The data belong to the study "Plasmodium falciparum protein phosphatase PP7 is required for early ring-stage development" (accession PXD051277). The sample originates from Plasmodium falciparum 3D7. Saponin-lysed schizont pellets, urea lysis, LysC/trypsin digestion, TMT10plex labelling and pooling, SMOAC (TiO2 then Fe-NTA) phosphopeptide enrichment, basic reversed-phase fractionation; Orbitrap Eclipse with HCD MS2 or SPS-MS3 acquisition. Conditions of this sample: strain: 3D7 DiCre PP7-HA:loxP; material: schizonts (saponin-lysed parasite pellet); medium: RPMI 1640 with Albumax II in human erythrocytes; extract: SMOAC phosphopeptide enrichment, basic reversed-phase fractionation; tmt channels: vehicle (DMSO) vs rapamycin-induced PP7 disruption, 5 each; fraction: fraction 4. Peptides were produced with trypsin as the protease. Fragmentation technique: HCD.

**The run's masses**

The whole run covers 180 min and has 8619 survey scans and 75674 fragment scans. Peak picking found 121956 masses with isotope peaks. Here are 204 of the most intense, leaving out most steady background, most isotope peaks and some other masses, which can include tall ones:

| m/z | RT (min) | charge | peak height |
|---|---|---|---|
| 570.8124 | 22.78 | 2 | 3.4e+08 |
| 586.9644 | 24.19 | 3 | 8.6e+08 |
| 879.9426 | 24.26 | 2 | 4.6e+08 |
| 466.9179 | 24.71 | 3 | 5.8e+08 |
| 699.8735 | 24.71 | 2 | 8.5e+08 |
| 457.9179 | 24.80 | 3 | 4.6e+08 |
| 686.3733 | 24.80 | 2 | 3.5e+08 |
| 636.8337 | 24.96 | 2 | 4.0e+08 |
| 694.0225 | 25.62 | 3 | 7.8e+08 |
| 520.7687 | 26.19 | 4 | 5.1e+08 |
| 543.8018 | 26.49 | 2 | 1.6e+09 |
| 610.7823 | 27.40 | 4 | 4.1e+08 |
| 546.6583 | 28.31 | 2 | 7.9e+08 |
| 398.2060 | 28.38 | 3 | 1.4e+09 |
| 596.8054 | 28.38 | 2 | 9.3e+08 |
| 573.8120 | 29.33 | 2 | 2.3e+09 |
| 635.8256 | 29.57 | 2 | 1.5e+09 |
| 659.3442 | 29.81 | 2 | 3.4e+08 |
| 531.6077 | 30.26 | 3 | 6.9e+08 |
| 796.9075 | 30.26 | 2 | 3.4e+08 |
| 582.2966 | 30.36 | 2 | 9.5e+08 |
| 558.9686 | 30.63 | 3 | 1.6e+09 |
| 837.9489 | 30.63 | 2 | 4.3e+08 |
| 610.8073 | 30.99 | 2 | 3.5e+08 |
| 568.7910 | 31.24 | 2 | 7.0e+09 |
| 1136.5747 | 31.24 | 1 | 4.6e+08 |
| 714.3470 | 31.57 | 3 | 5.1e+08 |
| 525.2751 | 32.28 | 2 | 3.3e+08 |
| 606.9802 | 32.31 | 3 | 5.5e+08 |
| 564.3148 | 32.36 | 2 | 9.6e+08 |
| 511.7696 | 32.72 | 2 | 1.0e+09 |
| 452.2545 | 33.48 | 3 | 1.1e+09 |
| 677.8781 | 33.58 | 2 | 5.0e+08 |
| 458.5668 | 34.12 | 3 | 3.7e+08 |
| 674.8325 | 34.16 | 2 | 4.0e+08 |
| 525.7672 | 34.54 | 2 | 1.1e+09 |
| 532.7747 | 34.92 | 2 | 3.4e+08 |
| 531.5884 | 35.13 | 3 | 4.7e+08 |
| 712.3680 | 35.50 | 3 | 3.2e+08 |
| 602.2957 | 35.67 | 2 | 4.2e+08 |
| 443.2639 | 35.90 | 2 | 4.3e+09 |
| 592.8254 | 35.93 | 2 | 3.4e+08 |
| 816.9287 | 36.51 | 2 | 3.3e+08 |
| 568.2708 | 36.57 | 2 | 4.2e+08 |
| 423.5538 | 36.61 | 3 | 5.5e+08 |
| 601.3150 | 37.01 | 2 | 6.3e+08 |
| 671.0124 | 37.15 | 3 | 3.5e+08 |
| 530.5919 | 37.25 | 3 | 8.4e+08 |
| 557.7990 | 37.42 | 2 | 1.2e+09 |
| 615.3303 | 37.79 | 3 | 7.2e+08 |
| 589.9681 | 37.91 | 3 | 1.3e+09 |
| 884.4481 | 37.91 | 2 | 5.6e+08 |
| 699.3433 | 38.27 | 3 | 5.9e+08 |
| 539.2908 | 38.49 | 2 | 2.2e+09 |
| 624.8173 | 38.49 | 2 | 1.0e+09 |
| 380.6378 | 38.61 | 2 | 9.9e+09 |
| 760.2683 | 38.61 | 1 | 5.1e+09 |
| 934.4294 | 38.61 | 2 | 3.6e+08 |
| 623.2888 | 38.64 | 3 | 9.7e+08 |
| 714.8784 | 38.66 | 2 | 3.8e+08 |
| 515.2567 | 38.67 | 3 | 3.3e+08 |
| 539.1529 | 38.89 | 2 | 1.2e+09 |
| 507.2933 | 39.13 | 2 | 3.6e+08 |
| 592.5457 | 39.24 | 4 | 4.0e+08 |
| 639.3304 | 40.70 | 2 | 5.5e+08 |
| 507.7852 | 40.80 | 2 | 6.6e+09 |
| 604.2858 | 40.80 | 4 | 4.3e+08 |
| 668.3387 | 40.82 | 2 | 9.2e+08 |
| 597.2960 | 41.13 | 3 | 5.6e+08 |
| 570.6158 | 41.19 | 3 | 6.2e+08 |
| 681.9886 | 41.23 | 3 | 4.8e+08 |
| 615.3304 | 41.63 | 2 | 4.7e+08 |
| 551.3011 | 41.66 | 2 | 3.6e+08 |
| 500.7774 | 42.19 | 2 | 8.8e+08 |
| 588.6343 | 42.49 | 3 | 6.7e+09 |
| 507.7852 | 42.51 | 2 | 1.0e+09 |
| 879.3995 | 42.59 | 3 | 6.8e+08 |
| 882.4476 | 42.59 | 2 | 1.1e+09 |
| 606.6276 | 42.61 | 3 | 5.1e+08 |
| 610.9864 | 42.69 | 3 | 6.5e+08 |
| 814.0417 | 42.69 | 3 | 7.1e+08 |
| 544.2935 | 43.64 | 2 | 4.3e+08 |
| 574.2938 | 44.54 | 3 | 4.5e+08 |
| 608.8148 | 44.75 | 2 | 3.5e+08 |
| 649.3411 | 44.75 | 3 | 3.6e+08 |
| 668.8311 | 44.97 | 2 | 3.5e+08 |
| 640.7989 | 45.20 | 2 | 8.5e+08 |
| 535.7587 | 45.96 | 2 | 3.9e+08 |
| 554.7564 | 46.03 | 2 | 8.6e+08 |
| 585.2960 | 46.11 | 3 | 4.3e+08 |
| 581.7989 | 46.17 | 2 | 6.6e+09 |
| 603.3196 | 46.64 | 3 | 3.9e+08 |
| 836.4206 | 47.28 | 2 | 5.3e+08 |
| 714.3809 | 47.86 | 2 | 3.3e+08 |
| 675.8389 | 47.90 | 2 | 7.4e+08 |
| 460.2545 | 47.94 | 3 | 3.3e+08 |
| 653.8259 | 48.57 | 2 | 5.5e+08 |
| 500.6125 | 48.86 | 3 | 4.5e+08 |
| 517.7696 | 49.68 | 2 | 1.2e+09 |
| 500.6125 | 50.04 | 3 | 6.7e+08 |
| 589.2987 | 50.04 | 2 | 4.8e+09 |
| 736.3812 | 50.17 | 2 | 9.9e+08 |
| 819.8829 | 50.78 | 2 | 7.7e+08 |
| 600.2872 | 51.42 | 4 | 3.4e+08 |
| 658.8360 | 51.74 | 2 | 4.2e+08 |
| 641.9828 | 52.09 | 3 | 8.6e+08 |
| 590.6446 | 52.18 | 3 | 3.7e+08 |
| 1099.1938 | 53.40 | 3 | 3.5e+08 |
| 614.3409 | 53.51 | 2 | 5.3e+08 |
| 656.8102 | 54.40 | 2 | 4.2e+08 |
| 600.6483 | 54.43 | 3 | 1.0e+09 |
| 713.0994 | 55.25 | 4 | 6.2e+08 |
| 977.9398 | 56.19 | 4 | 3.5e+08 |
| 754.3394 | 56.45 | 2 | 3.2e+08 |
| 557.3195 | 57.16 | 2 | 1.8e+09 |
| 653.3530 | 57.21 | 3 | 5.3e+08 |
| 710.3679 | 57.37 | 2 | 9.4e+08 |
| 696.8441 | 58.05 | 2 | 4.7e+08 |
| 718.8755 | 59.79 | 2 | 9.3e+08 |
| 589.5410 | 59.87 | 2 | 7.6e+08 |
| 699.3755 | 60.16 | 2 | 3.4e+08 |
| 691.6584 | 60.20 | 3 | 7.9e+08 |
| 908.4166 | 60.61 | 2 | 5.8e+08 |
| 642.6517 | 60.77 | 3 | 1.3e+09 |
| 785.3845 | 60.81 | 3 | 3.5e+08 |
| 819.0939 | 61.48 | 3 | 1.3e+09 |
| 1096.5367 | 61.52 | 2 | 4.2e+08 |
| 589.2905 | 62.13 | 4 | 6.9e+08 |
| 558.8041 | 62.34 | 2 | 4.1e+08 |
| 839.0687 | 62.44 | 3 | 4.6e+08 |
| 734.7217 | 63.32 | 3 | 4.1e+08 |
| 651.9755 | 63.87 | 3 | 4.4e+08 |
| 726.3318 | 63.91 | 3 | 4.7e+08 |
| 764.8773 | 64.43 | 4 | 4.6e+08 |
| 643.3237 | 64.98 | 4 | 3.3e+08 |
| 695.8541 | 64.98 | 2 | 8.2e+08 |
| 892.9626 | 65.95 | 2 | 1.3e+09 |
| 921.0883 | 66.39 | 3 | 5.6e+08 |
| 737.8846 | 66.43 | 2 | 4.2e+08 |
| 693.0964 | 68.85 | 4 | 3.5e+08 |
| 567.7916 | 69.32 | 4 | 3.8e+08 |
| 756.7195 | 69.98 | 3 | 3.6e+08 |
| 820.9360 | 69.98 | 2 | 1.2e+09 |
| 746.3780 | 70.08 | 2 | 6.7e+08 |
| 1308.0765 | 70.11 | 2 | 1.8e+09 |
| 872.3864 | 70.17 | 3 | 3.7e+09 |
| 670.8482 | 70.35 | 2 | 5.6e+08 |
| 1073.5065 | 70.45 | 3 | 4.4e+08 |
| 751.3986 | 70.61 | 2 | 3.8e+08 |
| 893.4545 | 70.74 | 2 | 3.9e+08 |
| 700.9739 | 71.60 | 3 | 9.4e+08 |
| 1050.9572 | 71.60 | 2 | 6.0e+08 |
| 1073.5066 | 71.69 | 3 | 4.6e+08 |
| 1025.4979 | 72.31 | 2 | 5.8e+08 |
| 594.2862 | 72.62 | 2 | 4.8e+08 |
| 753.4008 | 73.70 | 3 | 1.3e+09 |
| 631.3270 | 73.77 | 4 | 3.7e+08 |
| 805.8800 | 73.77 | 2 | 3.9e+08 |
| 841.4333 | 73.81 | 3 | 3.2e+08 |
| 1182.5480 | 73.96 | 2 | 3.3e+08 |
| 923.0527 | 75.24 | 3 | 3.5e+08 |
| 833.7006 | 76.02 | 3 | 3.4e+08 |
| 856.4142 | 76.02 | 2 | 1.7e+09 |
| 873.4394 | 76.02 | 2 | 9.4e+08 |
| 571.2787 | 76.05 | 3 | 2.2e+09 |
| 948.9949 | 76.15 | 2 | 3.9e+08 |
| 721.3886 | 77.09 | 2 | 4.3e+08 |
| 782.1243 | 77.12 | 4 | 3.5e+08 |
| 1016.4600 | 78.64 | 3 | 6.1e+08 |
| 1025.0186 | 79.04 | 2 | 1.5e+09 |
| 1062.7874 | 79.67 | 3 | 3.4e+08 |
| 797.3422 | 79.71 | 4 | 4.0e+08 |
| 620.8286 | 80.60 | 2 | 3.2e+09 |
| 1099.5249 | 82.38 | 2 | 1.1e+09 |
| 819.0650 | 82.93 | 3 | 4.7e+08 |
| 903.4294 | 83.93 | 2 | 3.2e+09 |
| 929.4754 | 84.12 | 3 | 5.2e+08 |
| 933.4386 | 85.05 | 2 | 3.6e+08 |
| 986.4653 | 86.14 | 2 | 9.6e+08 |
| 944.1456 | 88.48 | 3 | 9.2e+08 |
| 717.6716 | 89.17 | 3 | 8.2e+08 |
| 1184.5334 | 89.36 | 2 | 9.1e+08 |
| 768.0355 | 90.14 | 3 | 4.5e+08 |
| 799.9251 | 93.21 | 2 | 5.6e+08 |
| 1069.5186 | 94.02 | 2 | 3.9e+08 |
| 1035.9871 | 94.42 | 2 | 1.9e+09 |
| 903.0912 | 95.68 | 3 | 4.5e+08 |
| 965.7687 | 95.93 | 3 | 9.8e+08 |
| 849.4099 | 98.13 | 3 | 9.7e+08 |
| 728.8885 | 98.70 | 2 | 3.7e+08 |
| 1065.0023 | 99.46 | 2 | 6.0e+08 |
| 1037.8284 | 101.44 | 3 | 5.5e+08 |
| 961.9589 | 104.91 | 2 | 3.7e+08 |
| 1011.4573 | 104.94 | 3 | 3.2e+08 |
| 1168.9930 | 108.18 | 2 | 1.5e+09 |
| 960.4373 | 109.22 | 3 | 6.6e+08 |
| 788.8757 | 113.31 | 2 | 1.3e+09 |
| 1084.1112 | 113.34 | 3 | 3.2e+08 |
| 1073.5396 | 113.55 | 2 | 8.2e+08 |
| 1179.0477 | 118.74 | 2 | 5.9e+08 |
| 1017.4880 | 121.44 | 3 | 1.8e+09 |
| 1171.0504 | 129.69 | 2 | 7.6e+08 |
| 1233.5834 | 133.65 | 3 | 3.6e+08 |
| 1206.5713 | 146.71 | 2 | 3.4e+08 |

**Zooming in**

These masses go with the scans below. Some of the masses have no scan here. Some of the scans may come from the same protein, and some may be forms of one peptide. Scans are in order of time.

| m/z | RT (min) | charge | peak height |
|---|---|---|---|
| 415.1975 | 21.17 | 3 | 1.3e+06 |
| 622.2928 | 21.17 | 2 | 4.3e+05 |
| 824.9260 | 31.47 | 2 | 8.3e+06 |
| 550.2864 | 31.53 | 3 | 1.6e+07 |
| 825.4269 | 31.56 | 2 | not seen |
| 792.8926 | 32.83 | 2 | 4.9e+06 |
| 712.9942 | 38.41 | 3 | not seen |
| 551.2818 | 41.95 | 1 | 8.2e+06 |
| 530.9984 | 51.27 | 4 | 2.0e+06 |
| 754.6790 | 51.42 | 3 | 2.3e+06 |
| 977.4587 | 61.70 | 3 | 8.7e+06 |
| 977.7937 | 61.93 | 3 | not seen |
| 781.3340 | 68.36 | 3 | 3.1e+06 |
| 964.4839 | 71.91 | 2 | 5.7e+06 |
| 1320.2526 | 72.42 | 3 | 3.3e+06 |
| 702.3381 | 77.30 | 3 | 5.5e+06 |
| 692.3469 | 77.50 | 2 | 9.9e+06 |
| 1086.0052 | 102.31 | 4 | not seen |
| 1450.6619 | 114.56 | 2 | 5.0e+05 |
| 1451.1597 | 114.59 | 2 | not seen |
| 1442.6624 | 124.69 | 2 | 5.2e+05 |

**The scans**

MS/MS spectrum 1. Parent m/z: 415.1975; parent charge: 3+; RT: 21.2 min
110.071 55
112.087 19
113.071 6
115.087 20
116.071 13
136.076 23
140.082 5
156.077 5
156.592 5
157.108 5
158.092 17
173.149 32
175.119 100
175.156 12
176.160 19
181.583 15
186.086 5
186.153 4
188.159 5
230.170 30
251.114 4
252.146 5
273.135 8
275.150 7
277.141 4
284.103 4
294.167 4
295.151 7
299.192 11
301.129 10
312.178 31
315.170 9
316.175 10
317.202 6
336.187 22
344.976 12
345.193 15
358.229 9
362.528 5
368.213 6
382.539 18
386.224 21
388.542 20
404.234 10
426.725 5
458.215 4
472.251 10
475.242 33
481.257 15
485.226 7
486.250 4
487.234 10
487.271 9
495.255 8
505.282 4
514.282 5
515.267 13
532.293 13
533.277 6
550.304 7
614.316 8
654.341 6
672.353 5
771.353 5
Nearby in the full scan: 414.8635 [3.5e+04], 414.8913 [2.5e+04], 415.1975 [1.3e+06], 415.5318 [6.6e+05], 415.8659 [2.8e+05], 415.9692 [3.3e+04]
Likeliest peptide: (+229.16)-SS(+79.97)ERYHR (90%); (+229.16)-S(+79.97)SERYHR (10%)
From: U1 snRNP-associated protein, putative (PF3D7_1452700, Q8IKU9)
Matched peaks, assuming the first: y1 at 175.119; y2 at 312.178; y2(2+) at 156.592; y3 at 475.242; y4(2+) at 316.175; b1 at 317.202; y1-18 at 157.108; y1-17 at 158.092; y2-18 at 294.167; y2-17 at 295.151; y3-17 at 458.215; y4-17 at 614.316; b2-98 at 386.224; b3-98 at 515.267; b4-98(2+) at 336.187; b6-98(2+) at 486.250; prec-98(3+) at 382.539; int(YH-28) at 273.135; int(YH) at 301.129; imm. H at 110.071; imm. R-17 at 112.087; imm. Y at 136.076; cleaved tag at 230.170

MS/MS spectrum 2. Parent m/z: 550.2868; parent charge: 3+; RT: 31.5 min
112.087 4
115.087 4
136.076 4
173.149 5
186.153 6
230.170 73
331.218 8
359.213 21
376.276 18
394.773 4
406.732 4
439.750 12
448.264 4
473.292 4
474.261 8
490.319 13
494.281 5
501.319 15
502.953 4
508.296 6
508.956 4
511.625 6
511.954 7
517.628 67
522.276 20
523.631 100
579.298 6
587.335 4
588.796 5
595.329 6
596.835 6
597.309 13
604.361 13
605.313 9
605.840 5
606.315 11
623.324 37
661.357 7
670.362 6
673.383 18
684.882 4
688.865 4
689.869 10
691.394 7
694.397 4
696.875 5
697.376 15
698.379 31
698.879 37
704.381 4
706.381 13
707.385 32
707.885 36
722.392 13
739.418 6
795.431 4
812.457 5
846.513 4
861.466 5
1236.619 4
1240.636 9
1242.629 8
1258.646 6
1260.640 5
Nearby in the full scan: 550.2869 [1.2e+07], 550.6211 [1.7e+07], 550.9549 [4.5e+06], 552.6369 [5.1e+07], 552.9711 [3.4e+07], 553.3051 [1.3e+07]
Likeliest peptide: (+229.16)-EYTVRS(+79.97)NNK(+229.16) (99%)
From: Zinc finger protein, putative (PF3D7_1450400, Q8IKX2)
Matched peaks: y1 at 376.276; y2 at 490.319; y3 at 604.361; b1 at 359.213; b2 at 522.276; b3 at 623.324; b4 at 722.392; b5(2+) at 439.750; y2-17 at 473.292; y3-17 at 587.335; y4-98 at 673.383; y8-98(2+) at 596.835; b3-18 at 605.313; b4-18 at 704.381; b5-17 at 861.466; b6-98(2+) at 474.261; a1 at 331.218; a2 at 494.281; a3 at 595.329; a4 at 694.397; prec-98(3+) at 517.628; imm. R-17 at 112.087; imm. Y at 136.076; cleaved tag at 230.170

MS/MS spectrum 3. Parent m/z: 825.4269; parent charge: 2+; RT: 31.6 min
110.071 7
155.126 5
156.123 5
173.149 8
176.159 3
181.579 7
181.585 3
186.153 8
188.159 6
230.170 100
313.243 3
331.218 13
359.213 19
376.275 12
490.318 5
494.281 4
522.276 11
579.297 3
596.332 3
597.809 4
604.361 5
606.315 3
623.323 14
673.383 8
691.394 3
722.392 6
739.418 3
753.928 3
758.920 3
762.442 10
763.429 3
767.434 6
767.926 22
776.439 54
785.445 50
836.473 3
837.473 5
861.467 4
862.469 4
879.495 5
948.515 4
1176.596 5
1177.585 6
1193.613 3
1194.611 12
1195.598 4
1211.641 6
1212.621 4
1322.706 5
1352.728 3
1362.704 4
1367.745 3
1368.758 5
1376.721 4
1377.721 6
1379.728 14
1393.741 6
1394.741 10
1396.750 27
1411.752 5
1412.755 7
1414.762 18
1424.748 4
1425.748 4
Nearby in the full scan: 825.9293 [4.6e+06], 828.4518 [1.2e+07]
Likeliest peptide: (+229.16)-EYTVRS(+79.97)NNK(+229.16) picked at isotope +1 (99%)
From: Zinc finger protein, putative (PF3D7_1450400, Q8IKX2)
Matched peaks: y1 at 376.275; y2 at 490.318; y3 at 604.361; b1 at 359.213; b2 at 522.276; b3 at 623.323; b4 at 722.392; y4-98 at 673.383; b5-17 at 861.467; a1 at 331.218; a2 at 494.281; cleaved tag at 230.170; b5-17 13C at 862.469

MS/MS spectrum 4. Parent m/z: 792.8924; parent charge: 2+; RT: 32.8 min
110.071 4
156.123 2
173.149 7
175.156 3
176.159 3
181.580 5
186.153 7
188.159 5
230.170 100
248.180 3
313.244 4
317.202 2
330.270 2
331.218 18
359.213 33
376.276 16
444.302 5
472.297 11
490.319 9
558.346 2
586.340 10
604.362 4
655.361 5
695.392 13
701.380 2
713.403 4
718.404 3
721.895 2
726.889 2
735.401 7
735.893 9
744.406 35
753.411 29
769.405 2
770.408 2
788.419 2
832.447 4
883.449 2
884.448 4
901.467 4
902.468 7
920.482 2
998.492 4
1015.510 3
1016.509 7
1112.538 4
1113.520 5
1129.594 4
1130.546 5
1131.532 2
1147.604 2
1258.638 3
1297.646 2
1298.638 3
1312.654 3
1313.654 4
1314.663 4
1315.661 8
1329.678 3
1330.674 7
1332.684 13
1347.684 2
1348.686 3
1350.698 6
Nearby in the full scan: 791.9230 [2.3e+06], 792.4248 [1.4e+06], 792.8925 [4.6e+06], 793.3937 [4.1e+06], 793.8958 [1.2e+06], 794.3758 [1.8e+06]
Likeliest peptide: (+229.16)-ELNS(+79.97)NNNNK(+229.16) (99%)
From: Ribosome maturation protein SBDS, putative (PF3D7_1410900, Q8ILY6)
Matched peaks: y1 at 376.276; y2 at 490.319; y3 at 604.362; y4 at 718.404; y5 at 832.447; b1 at 359.213; b2 at 472.297; b3 at 586.340; y4-17 at 701.380; y6-98 at 901.467; y7-98 at 1015.510; b4-98 at 655.361; b5-98 at 769.405; b6-98 at 883.449; a1 at 331.218; a2 at 444.302; a3 at 558.346; cleaved tag at 230.170

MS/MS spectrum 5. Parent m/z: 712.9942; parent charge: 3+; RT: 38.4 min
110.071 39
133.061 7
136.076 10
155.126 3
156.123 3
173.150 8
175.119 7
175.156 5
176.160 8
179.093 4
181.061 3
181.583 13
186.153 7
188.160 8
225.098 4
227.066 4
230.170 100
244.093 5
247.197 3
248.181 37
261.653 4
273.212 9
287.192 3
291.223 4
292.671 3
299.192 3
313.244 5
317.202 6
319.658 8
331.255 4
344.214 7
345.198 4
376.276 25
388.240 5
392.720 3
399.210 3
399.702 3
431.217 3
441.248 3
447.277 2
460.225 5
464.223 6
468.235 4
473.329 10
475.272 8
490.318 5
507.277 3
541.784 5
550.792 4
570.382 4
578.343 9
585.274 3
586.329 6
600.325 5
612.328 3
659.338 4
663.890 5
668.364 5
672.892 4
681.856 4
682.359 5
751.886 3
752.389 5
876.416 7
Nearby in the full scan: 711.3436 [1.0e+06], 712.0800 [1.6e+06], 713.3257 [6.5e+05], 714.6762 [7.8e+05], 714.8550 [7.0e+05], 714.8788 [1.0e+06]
Likeliest peptide: (+229.16)-DDTSLDHM(+15.99)S(+79.97)DRYK(+229.16) (55%); (+229.16)-DDTSLDHM(+15.99)SDRY(+79.97)K(+229.16) (30%)
From: Ribosome maturation protein SBDS, putative (PF3D7_1410900, Q8ILY6)
Matched peaks, assuming the first: y1 at 376.276; b1 at 345.198; b2 at 460.225; b6 at 876.416; a1 at 317.202; imm. H at 110.071; imm. Y at 136.076; cleaved tag at 230.170

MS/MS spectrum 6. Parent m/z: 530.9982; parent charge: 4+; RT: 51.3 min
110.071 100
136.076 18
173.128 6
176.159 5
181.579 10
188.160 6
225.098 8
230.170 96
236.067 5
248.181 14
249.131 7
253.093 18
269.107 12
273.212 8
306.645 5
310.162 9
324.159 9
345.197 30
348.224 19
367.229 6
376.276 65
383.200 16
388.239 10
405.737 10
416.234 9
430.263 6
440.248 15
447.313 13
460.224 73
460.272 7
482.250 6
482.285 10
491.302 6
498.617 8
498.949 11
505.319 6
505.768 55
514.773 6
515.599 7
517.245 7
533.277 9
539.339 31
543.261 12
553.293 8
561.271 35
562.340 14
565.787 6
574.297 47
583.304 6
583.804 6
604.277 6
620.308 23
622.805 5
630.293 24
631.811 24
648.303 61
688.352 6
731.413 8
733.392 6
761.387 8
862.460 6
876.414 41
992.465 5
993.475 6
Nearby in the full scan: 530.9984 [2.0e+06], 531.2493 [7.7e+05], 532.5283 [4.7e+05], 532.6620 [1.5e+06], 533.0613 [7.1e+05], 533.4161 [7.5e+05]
Likeliest peptide: (+229.16)-DDTSLDHMS(+79.97)DRYK(+229.16) (99%)
From: Ribosome maturation protein SBDS, putative (PF3D7_1410900, Q8ILY6)
Matched peaks: y1 at 376.276; y2 at 539.339; y3(2+) at 348.224; y4(2+) at 405.737; b1 at 345.197; b2 at 460.224; b3 at 561.271; b4 at 648.303; b5 at 761.387; b6 at 876.414; y5-98(2+) at 440.248; y6-98(2+) at 505.768; y7-98(2+) at 574.297; y8-98(2+) at 631.811; y9-98(2+) at 688.352; b3-18 at 543.261; b4-18 at 630.293; a3 at 533.277; a4 at 620.308; a5 at 733.392; int(DH-28) at 225.098; int(DH) at 253.093; int(HM) at 269.107; imm. H at 110.071; imm. Y at 136.076; cleaved tag at 230.170

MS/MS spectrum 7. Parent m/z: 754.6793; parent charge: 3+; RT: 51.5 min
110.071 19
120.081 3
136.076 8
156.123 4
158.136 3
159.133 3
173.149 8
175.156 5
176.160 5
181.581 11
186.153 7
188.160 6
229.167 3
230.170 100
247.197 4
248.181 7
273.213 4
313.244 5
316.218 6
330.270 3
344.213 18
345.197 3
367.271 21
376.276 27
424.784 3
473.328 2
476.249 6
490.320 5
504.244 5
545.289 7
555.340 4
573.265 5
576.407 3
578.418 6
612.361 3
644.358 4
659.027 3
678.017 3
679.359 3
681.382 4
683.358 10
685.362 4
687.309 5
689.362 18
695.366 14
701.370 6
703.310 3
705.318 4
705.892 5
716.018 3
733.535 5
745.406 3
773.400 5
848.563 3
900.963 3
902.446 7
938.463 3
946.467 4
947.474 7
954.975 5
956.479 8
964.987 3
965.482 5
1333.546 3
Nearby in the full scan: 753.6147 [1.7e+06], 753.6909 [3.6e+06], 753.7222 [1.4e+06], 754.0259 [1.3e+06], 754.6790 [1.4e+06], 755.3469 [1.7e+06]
Likeliest peptide: (+229.16)-NC(+57.02)SNS(+79.97)S(+79.97)NNFDK(+229.16)K(+229.16) (50%); (+229.16)-NC(+57.02)S(+79.97)NSS(+79.97)NNFDK(+229.16)K(+229.16) (25%); (+229.16)-NC(+57.02)S(+79.97)NS(+79.97)SNNFDK(+229.16)K(+229.16) (20%)
From: Zinc finger protein, putative (PF3D7_1450400, Q8IKX2)
Matched peaks, assuming the first: y1 at 376.276; y2 at 733.535; y2(2+) at 367.271; y3 at 848.563; y3(2+) at 424.784; y5(2+) at 555.340; y6(2+) at 612.361; b1 at 344.213; b2 at 504.244; b4 at 705.318; b3-18 at 573.265; b4-18 at 687.309; a1 at 316.218; a2 at 476.249; imm. F at 120.081; cleaved tag at 230.170

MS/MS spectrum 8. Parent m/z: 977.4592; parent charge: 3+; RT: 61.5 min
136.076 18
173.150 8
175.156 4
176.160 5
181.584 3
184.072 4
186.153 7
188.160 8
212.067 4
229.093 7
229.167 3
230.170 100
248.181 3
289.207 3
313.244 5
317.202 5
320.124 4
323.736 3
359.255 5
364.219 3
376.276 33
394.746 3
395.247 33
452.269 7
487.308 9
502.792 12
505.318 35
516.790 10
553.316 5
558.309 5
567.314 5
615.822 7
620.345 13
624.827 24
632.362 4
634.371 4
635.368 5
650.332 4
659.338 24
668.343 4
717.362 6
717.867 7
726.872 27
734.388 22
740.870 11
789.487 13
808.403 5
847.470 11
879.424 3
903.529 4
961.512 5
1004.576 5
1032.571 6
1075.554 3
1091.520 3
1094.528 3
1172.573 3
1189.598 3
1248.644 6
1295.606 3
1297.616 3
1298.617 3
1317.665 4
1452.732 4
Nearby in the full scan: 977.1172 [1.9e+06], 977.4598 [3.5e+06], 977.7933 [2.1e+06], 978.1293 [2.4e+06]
Likeliest peptide: (+229.16)-SK(+229.16)DNETDS(+79.97)YYNNNLNDEK(+229.16) (95%)
From: Ribosome maturation protein SBDS, putative (PF3D7_1410900, Q8ILY6)
Matched peaks: y1 at 376.276; y2 at 505.318; y3 at 620.345; y4 at 734.388; y5 at 847.470; y6 at 961.512; y7 at 1075.554; y8 at 1189.598; b1 at 317.202; b3 at 789.487; b3(2+) at 395.247; b4 at 903.529; b4(2+) at 452.269; b5 at 1032.571; b5(2+) at 516.790; b6(2+) at 567.314; b7 at 1248.644; b7(2+) at 624.827; y2-18 at 487.308; y4-17 at 717.362; y8-17 at 1172.573; b6-18(2+) at 558.309; b7-18(2+) at 615.822; b8-98 at 1317.665; b8-98(2+) at 659.338; b9-98(2+) at 740.870; b11-98(2+) at 879.424; a1 at 289.207; a5 at 1004.576; int(NN) at 229.093; imm. Y at 136.076; cleaved tag at 230.170

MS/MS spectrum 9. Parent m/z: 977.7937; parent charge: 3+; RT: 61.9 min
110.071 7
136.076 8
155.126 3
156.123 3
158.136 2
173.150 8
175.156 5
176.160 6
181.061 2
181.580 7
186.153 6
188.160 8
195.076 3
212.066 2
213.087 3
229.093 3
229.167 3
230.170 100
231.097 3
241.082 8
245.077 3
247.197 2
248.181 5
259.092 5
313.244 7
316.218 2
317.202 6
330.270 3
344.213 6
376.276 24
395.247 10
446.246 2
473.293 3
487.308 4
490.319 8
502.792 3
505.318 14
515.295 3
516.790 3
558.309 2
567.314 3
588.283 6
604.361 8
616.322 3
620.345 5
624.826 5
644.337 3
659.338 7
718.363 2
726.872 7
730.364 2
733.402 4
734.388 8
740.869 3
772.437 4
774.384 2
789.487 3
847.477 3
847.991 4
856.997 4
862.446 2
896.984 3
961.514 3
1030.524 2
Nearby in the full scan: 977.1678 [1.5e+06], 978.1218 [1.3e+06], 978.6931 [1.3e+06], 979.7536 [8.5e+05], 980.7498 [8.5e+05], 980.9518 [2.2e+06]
Likeliest peptide: (+229.16)-SK(+229.16)DNETDS(+79.97)YYNNNLNDEK(+229.16) picked at isotope +1 (90%); (+229.16)-SK(+229.16)DNET(+79.97)DSYYNNNLNDEK(+229.16) picked at isotope +1 (5%)
From: Ribosome maturation protein SBDS, putative (PF3D7_1410900, Q8ILY6)
Matched peaks, assuming the first: y1 at 376.276; y2 at 505.318; y3 at 620.345; y4 at 734.388; y5 at 847.477; y6 at 961.514; b1 at 317.202; b3 at 789.487; b3(2+) at 395.247; b5(2+) at 516.790; b6(2+) at 567.314; b7(2+) at 624.826; y2-18 at 487.308; b6-18(2+) at 558.309; b8-98(2+) at 659.338; b9-98(2+) at 740.869; imm. Y at 136.076; cleaved tag at 230.170

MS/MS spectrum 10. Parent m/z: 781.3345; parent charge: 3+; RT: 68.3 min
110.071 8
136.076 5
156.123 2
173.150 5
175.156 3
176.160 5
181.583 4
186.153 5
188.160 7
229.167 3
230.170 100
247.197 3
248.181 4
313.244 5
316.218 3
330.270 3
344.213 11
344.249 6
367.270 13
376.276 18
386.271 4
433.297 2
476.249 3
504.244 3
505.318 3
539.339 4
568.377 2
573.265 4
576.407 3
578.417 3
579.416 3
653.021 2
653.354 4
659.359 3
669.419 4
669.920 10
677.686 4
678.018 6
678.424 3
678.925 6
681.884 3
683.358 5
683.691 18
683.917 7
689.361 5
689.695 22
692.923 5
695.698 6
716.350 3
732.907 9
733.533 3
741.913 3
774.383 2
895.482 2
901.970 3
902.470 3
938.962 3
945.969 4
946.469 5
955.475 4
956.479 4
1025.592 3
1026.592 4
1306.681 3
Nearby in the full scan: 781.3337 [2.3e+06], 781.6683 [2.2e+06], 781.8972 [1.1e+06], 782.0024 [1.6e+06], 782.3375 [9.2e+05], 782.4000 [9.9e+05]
Likeliest peptide: (+229.16)-NC(+57.02)S(+79.97)NS(+79.97)S(+79.97)NNFDK(+229.16)K(+229.16) (55%)
From: Zinc finger protein, putative (PF3D7_1450400, Q8IKX2), if the peptide is right
Matched peaks: y1 at 376.276; y2 at 733.533; y2(2+) at 367.270; b1 at 344.213; b2 at 504.244; b3-98 at 573.265; a1 at 316.218; a2 at 476.249; cleaved tag at 230.170

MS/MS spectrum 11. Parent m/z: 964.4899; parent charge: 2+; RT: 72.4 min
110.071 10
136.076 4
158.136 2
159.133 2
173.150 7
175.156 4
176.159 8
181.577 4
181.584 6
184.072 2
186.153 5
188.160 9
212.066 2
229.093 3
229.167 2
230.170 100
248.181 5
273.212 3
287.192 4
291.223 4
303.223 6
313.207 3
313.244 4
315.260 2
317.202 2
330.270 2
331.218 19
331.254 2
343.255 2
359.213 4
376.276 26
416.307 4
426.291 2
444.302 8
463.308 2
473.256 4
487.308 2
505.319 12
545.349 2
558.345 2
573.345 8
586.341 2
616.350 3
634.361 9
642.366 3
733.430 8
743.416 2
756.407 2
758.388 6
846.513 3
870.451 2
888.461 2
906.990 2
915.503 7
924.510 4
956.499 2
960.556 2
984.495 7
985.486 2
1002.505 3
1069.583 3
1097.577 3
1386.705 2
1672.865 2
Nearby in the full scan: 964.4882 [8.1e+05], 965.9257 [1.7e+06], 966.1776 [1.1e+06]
Likeliest peptide: (+229.16)-TIES(+79.97)NNNIVEEK(+229.16) (99%)
From: Ribosome maturation protein SBDS, putative (PF3D7_1410900, Q8ILY6)
Matched peaks: y1 at 376.276; y2 at 505.319; y3 at 634.361; y4 at 733.430; y5 at 846.513; y6 at 960.556; b1 at 331.218; b2 at 444.302; b3 at 573.345; y2-18 at 487.308; y3-18 at 616.350; y10-98 at 1386.705; b2-18 at 426.291; b4-98 at 642.366; b5-98 at 756.407; b6-98 at 870.451; b7-98 at 984.495; b8-98 at 1097.577; a1 at 303.223; a2 at 416.307; a3 at 545.349; prec-98(2+) at 915.503; cleaved tag at 230.170

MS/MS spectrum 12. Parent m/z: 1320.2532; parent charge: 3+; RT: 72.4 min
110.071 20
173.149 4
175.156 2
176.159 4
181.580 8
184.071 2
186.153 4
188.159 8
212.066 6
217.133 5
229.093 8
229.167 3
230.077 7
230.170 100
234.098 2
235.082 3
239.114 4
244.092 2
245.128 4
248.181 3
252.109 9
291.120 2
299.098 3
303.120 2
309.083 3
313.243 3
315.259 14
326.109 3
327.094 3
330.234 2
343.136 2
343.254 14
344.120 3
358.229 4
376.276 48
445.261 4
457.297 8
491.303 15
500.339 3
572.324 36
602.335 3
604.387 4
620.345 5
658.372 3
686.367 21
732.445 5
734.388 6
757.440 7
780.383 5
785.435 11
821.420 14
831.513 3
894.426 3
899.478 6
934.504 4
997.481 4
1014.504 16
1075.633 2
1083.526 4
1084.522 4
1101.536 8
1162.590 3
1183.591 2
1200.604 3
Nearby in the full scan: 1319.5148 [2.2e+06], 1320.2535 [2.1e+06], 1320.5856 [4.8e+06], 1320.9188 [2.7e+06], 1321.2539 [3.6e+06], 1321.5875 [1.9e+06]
Likeliest peptide: (+229.16)-INDNVNDSVS(+79.97)SSMNNNTHNSLDDNNISNEDK(+229.16) (25%); (+229.16)-INDNVNDSVSSSMNNNTHNS(+79.97)LDDNNISNEDK(+229.16) (25%); (+229.16)-INDNVNDSVSS(+79.97)SMNNNTHNSLDDNNISNEDK(+229.16) (20%); (+229.16)-INDNVNDSVSSS(+79.97)MNNNTHNSLDDNNISNEDK(+229.16) (15%)
From: Ribosome maturation protein SBDS, putative (PF3D7_1410900, Q8ILY6)
Matched peaks, assuming the first: y1 at 376.276; y2 at 491.303; y3 at 620.345; y4 at 734.388; y5 at 821.420; y6 at 934.504; y8 at 1162.590; b1 at 343.254; b2 at 457.297; b3 at 572.324; b4 at 686.367; b5 at 785.435; b6 at 899.478; b7 at 1014.504; b8 at 1101.536; b9 at 1200.604; y3-18 at 602.335; b7-17 at 997.481; b8-18 at 1083.526; a1 at 315.259; a4 at 658.372; a5 at 757.440; int(NN) at 229.093; int(ND) at 230.077; int(TH) at 239.114; int(NE) at 244.092; int(HN) at 252.109; int(NNN) at 343.136; int(NDN) at 344.120; imm. H at 110.071; cleaved tag at 230.170; b8-18 13C at 1084.522

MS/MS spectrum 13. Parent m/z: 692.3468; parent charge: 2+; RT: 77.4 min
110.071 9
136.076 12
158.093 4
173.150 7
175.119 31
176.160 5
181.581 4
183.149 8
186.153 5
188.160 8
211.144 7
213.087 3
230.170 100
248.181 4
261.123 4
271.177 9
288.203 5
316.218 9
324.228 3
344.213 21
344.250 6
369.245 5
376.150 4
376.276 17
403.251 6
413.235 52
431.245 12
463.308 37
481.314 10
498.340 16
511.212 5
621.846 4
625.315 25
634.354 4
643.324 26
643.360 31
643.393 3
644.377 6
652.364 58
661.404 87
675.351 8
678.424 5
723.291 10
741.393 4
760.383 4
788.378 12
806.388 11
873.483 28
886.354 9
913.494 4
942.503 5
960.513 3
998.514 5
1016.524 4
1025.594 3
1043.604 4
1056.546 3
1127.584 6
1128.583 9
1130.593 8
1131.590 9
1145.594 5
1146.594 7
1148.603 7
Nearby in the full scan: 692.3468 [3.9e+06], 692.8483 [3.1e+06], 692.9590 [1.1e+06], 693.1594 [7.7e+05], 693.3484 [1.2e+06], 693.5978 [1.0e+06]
Likeliest peptide: (+229.16)-NS(+79.97)PDYPILR (99%)
From: Pre-mRNA-processing protein 45, putative (PF3D7_0218700, O96267)
Matched peaks: y1 at 175.119; y2 at 288.203; y4 at 498.340; y5 at 661.404; y7 at 873.483; b1 at 344.213; b2 at 511.212; b4 at 723.291; b5 at 886.354; y1-17 at 158.093; y2-17 at 271.177; y4-17 at 481.314; y5-17 at 644.377; y8-98 at 942.503; b2-98 at 413.235; b4-98 at 625.315; b5-98 at 788.378; b7-98 at 998.514; a1 at 316.218; prec-98(2+) at 643.360; int(PI-28) at 183.149; int(PI) at 211.144; int(PD) at 213.087; int(YP) at 261.123; int(PIL) at 324.228; int(PDY) at 376.150; imm. Y at 136.076; cleaved tag at 230.170

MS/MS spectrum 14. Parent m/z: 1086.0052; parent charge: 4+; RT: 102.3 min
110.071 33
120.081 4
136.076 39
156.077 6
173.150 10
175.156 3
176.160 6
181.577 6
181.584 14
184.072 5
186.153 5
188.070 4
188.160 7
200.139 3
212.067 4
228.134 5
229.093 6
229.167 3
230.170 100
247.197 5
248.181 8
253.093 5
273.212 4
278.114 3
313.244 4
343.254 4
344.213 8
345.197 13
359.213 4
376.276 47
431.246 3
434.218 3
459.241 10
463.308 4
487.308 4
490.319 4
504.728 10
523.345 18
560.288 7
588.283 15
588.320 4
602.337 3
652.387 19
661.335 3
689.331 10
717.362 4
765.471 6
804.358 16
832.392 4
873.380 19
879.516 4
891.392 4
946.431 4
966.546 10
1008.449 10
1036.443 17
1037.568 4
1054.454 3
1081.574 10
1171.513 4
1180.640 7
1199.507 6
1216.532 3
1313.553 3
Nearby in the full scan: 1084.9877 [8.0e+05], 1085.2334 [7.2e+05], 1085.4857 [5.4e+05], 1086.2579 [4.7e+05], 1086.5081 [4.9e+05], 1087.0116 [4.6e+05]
Likeliest peptide: (+229.16)-DNETDS(+79.97)YYNNNLNDEK(+229.16)DDHINVVDSNLEFK(+229.16) (80%); (+229.16)-DNETDSYY(+79.97)NNNLNDEK(+229.16)DDHINVVDSNLEFK(+229.16) (15%)
From: Ribosome maturation protein SBDS, putative (PF3D7_1410900, Q8ILY6)
Matched peaks, assuming the first: y1 at 376.276; y2 at 523.345; y3 at 652.387; y4 at 765.471; y5 at 879.516; y6 at 966.546; y7 at 1081.574; y8 at 1180.640; b1 at 345.197; b2 at 459.241; b3 at 588.283; b4 at 689.331; b5 at 804.358; b22(3+) at 1054.454; b6-98 at 873.380; b7-98 at 1036.443; b8-98 at 1199.507; b9-98 at 1313.553; a2 at 431.246; a3 at 560.288; a4 at 661.335; int(NL-28) at 200.139; int(NL) at 228.134; int(NN) at 229.093; int(DH) at 253.093; int(YN) at 278.114; int(EK(+229.16)) at 487.308; int(K(+229.16)DD) at 588.320; int(DEK(+229.16)) at 602.337; int(DEK(+229.16)D) at 717.362; imm. H at 110.071; imm. F at 120.081; imm. Y at 136.076; cleaved tag at 230.170

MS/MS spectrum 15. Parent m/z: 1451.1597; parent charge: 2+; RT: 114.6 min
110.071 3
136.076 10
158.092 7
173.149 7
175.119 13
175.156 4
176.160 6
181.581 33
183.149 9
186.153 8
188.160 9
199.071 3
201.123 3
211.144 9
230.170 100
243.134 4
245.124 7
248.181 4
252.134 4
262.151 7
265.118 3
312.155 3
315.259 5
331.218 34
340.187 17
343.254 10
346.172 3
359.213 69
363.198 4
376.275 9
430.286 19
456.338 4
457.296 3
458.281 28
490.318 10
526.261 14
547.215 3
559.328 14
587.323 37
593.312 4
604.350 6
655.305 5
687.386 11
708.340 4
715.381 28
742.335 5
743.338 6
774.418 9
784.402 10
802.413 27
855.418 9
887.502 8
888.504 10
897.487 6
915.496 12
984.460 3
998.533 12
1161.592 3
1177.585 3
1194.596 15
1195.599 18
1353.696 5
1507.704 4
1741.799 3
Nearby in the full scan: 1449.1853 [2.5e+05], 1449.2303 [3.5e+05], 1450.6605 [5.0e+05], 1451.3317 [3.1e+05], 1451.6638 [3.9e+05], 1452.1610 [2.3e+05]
Likeliest peptide: (+229.16)-EVEQSLM(+15.99)YAS(+79.97)NEPLELSEYTSR picked at isotope +1 (50%); (+229.16)-EVEQSLM(+15.99)Y(+79.97)ASNEPLELSEYTSR picked at isotope +1 (45%)
From: Zinc finger protein, putative (PF3D7_1450400, Q8IKX2)
Matched peaks, assuming the first: y1 at 175.119; y2 at 262.151; y3 at 363.198; y4 at 526.261; y5 at 655.305; y6 at 742.335; y7 at 855.418; y8 at 984.460; y10 at 1194.596; b1 at 359.213; b2 at 458.281; b3 at 587.323; b4 at 715.381; b5 at 802.413; b6 at 915.496; y1-17 at 158.092; y2-17 at 245.124; y3-17 at 346.172; b5-18 at 784.402; b6-18 at 897.487; b7-64 at 998.533; b8-64 at 1161.592; a1 at 331.218; a2 at 430.286; a3 at 559.328; a4 at 687.386; a5 at 774.418; a6 at 887.502; int(PL-28) at 183.149; int(SL) at 201.123; int(PL) at 211.144; int(LE) at 243.134; int(YT) at 265.118; int(EPL) at 340.187; imm. Y at 136.076; cleaved tag at 230.170; y6 13C at 743.338; a6 13C at 888.504; y10 13C at 1195.599

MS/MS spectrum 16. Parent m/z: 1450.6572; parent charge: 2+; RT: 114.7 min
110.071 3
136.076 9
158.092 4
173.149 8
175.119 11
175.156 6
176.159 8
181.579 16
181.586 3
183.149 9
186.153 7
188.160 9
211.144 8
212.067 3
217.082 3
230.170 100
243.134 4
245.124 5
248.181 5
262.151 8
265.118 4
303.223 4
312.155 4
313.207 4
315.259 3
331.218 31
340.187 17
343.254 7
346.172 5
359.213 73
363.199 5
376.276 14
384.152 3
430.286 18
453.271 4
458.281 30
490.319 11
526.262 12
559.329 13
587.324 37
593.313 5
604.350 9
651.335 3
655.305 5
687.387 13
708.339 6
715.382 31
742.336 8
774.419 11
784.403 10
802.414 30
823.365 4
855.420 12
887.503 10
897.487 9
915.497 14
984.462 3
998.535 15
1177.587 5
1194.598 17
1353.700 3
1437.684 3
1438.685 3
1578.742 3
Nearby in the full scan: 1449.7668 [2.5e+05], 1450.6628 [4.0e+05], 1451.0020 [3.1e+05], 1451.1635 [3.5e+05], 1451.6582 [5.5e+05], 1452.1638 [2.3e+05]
Likeliest peptide: (+229.16)-EVEQSLM(+15.99)YAS(+79.97)NEPLELSEYTSR (60%); (+229.16)-EVEQSLM(+15.99)Y(+79.97)ASNEPLELSEYTSR (40%)
From: Zinc finger protein, putative (PF3D7_1450400, Q8IKX2)
Matched peaks, assuming the first: y1 at 175.119; y2 at 262.151; y3 at 363.199; y4 at 526.262; y5 at 655.305; y6 at 742.336; y7 at 855.420; y8 at 984.462; y10 at 1194.598; y12 at 1437.684; b1 at 359.213; b2 at 458.281; b3 at 587.324; b4 at 715.382; b5 at 802.414; b6 at 915.497; y1-17 at 158.092; y2-17 at 245.124; y3-17 at 346.172; b5-18 at 784.403; b6-18 at 897.487; b7-64 at 998.535; a1 at 331.218; a2 at 430.286; a3 at 559.329; a4 at 687.387; a5 at 774.419; a6 at 887.503; int(PL-28) at 183.149; int(PL) at 211.144; int(SE) at 217.082; int(LE) at 243.134; int(YT) at 265.118; int(EPL) at 340.187; int(PLEL) at 453.271; imm. Y at 136.076; cleaved tag at 230.170; y12 13C at 1438.685

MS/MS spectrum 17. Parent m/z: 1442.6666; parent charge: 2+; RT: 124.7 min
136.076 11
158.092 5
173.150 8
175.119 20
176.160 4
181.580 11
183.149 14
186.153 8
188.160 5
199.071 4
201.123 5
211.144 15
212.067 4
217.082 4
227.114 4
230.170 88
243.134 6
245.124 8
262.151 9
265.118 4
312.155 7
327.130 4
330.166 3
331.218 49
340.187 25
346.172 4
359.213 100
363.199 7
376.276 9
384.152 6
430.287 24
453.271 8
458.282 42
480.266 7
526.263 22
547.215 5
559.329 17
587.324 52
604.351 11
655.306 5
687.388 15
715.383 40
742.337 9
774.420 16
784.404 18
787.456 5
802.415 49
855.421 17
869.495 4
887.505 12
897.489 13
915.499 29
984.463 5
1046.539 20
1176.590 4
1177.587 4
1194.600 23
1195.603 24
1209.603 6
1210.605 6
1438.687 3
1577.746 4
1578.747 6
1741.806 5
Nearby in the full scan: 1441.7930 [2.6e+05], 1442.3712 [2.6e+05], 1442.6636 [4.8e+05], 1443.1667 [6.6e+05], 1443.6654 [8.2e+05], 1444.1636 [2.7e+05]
Likeliest peptide: (+229.16)-EVEQSLMYAS(+79.97)NEPLELSEYTSR (98%)
From: Zinc finger protein, putative (PF3D7_1450400, Q8IKX2)
Matched peaks: y1 at 175.119; y2 at 262.151; y3 at 363.199; y4 at 526.263; y5 at 655.306; y6 at 742.337; y7 at 855.421; y8 at 984.463; y10 at 1194.600; b1 at 359.213; b2 at 458.282; b3 at 587.324; b4 at 715.383; b5 at 802.415; b6 at 915.499; b7 at 1046.539; b8 at 1209.603; y1-17 at 158.092; y2-17 at 245.124; y3-17 at 346.172; y10-18 at 1176.590; y14-98 at 1577.746; b5-18 at 784.404; b6-18 at 897.489; a1 at 331.218; a2 at 430.287; a3 at 559.329; a4 at 687.388; a5 at 774.420; a6 at 887.505; int(PL-28) at 183.149; int(SE-18) at 199.071; int(SL) at 201.123; int(PL) at 211.144; int(SE) at 217.082; int(LE) at 243.134; int(YT) at 265.118; int(ELS-18) at 312.155; int(ELS) at 330.166; int(EPL) at 340.187; int(PLEL) at 453.271; imm. Y at 136.076; cleaved tag at 230.170; y10-18 13C at 1177.587; y10 13C at 1195.603; b8 13C at 1210.605; y14-98 13C at 1578.747

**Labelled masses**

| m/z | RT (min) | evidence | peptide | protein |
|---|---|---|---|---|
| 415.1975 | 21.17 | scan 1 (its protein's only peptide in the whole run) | (+229.16)-SS(+79.97)ERYHR (site uncertain) | U1 snRNP-associated protein, putative (Q8IKU9) (rests on one peptide) |
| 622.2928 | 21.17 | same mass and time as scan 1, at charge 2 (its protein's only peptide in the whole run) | (+229.16)-SS(+79.97)ERYHR (site uncertain) | U1 snRNP-associated protein, putative (Q8IKU9) (rests on one peptide) |
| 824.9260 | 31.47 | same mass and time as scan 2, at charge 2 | (+229.16)-EYTVRS(+79.97)NNK(+229.16) | Zinc finger protein, putative (Q8IKX2) |
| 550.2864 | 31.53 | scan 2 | (+229.16)-EYTVRS(+79.97)NNK(+229.16) | Zinc finger protein, putative (Q8IKX2) |
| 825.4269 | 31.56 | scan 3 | (+229.16)-EYTVRS(+79.97)NNK(+229.16) picked at isotope +1 | Zinc finger protein, putative (Q8IKX2) |
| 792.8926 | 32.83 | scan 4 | (+229.16)-ELNS(+79.97)NNNNK(+229.16) | Ribosome maturation protein SBDS, putative (Q8ILY6) |
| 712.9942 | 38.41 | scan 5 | (+229.16)-DDTSLDHM(+15.99)S(+79.97)DRYK(+229.16) (site uncertain) | Ribosome maturation protein SBDS, putative (Q8ILY6) |
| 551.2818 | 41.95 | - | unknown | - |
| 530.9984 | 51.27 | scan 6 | (+229.16)-DDTSLDHMS(+79.97)DRYK(+229.16) | Ribosome maturation protein SBDS, putative (Q8ILY6) |
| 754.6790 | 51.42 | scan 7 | (+229.16)-NC(+57.02)SNS(+79.97)S(+79.97)NNFDK(+229.16)K(+229.16) (site uncertain) | Zinc finger protein, putative (Q8IKX2) |
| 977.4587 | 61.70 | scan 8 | (+229.16)-SK(+229.16)DNETDS(+79.97)YYNNNLNDEK(+229.16) | Ribosome maturation protein SBDS, putative (Q8ILY6) |
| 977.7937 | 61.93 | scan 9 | (+229.16)-SK(+229.16)DNETDS(+79.97)YYNNNLNDEK(+229.16) picked at isotope +1 (site uncertain) | Ribosome maturation protein SBDS, putative (Q8ILY6) |
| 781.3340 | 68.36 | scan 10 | (+229.16)-NC(+57.02)S(+79.97)NS(+79.97)S(+79.97)NNFDK(+229.16)K(+229.16) (uncertain) | Zinc finger protein, putative (Q8IKX2), if the peptide is right |
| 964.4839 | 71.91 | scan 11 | (+229.16)-TIES(+79.97)NNNIVEEK(+229.16) | Ribosome maturation protein SBDS, putative (Q8ILY6) |
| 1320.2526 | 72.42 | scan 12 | (+229.16)-INDNVNDSVS(+79.97)SSMNNNTHNSLDDNNISNEDK(+229.16) (site uncertain) | Ribosome maturation protein SBDS, putative (Q8ILY6) |
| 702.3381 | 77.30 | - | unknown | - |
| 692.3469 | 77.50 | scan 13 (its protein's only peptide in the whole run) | (+229.16)-NS(+79.97)PDYPILR | Pre-mRNA-processing protein 45, putative (O96267) (rests on one peptide) |
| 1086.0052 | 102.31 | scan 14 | (+229.16)-DNETDS(+79.97)YYNNNLNDEK(+229.16)DDHINVVDSNLEFK(+229.16) (site uncertain) | Ribosome maturation protein SBDS, putative (Q8ILY6) |
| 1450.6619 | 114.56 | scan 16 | (+229.16)-EVEQSLM(+15.99)YAS(+79.97)NEPLELSEYTSR (site uncertain) | Zinc finger protein, putative (Q8IKX2) |
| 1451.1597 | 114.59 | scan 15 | (+229.16)-EVEQSLM(+15.99)YAS(+79.97)NEPLELSEYTSR picked at isotope +1 (site uncertain) | Zinc finger protein, putative (Q8IKX2) |
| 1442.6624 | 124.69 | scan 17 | (+229.16)-EVEQSLMYAS(+79.97)NEPLELSEYTSR | Zinc finger protein, putative (Q8IKX2) |

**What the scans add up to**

- Scans 2, 3, 7, 15, 16 and 17: 3 peptides of Zinc finger protein, putative (PF3D7_1450400, Q8IKX2). These scans cover residues 7-15, 287-308 and 1087-1098 of its 1844 residues. Scan 10 may belong here too.
- Scans 4, 5, 6, 8, 9, 11, 12 and 14: 6 peptides of Ribosome maturation protein SBDS, putative (PF3D7_1410900, Q8ILY6). These scans cover residues 218-249, 309-339, 343-354, 364-376 and 567-575 of its 638 residues.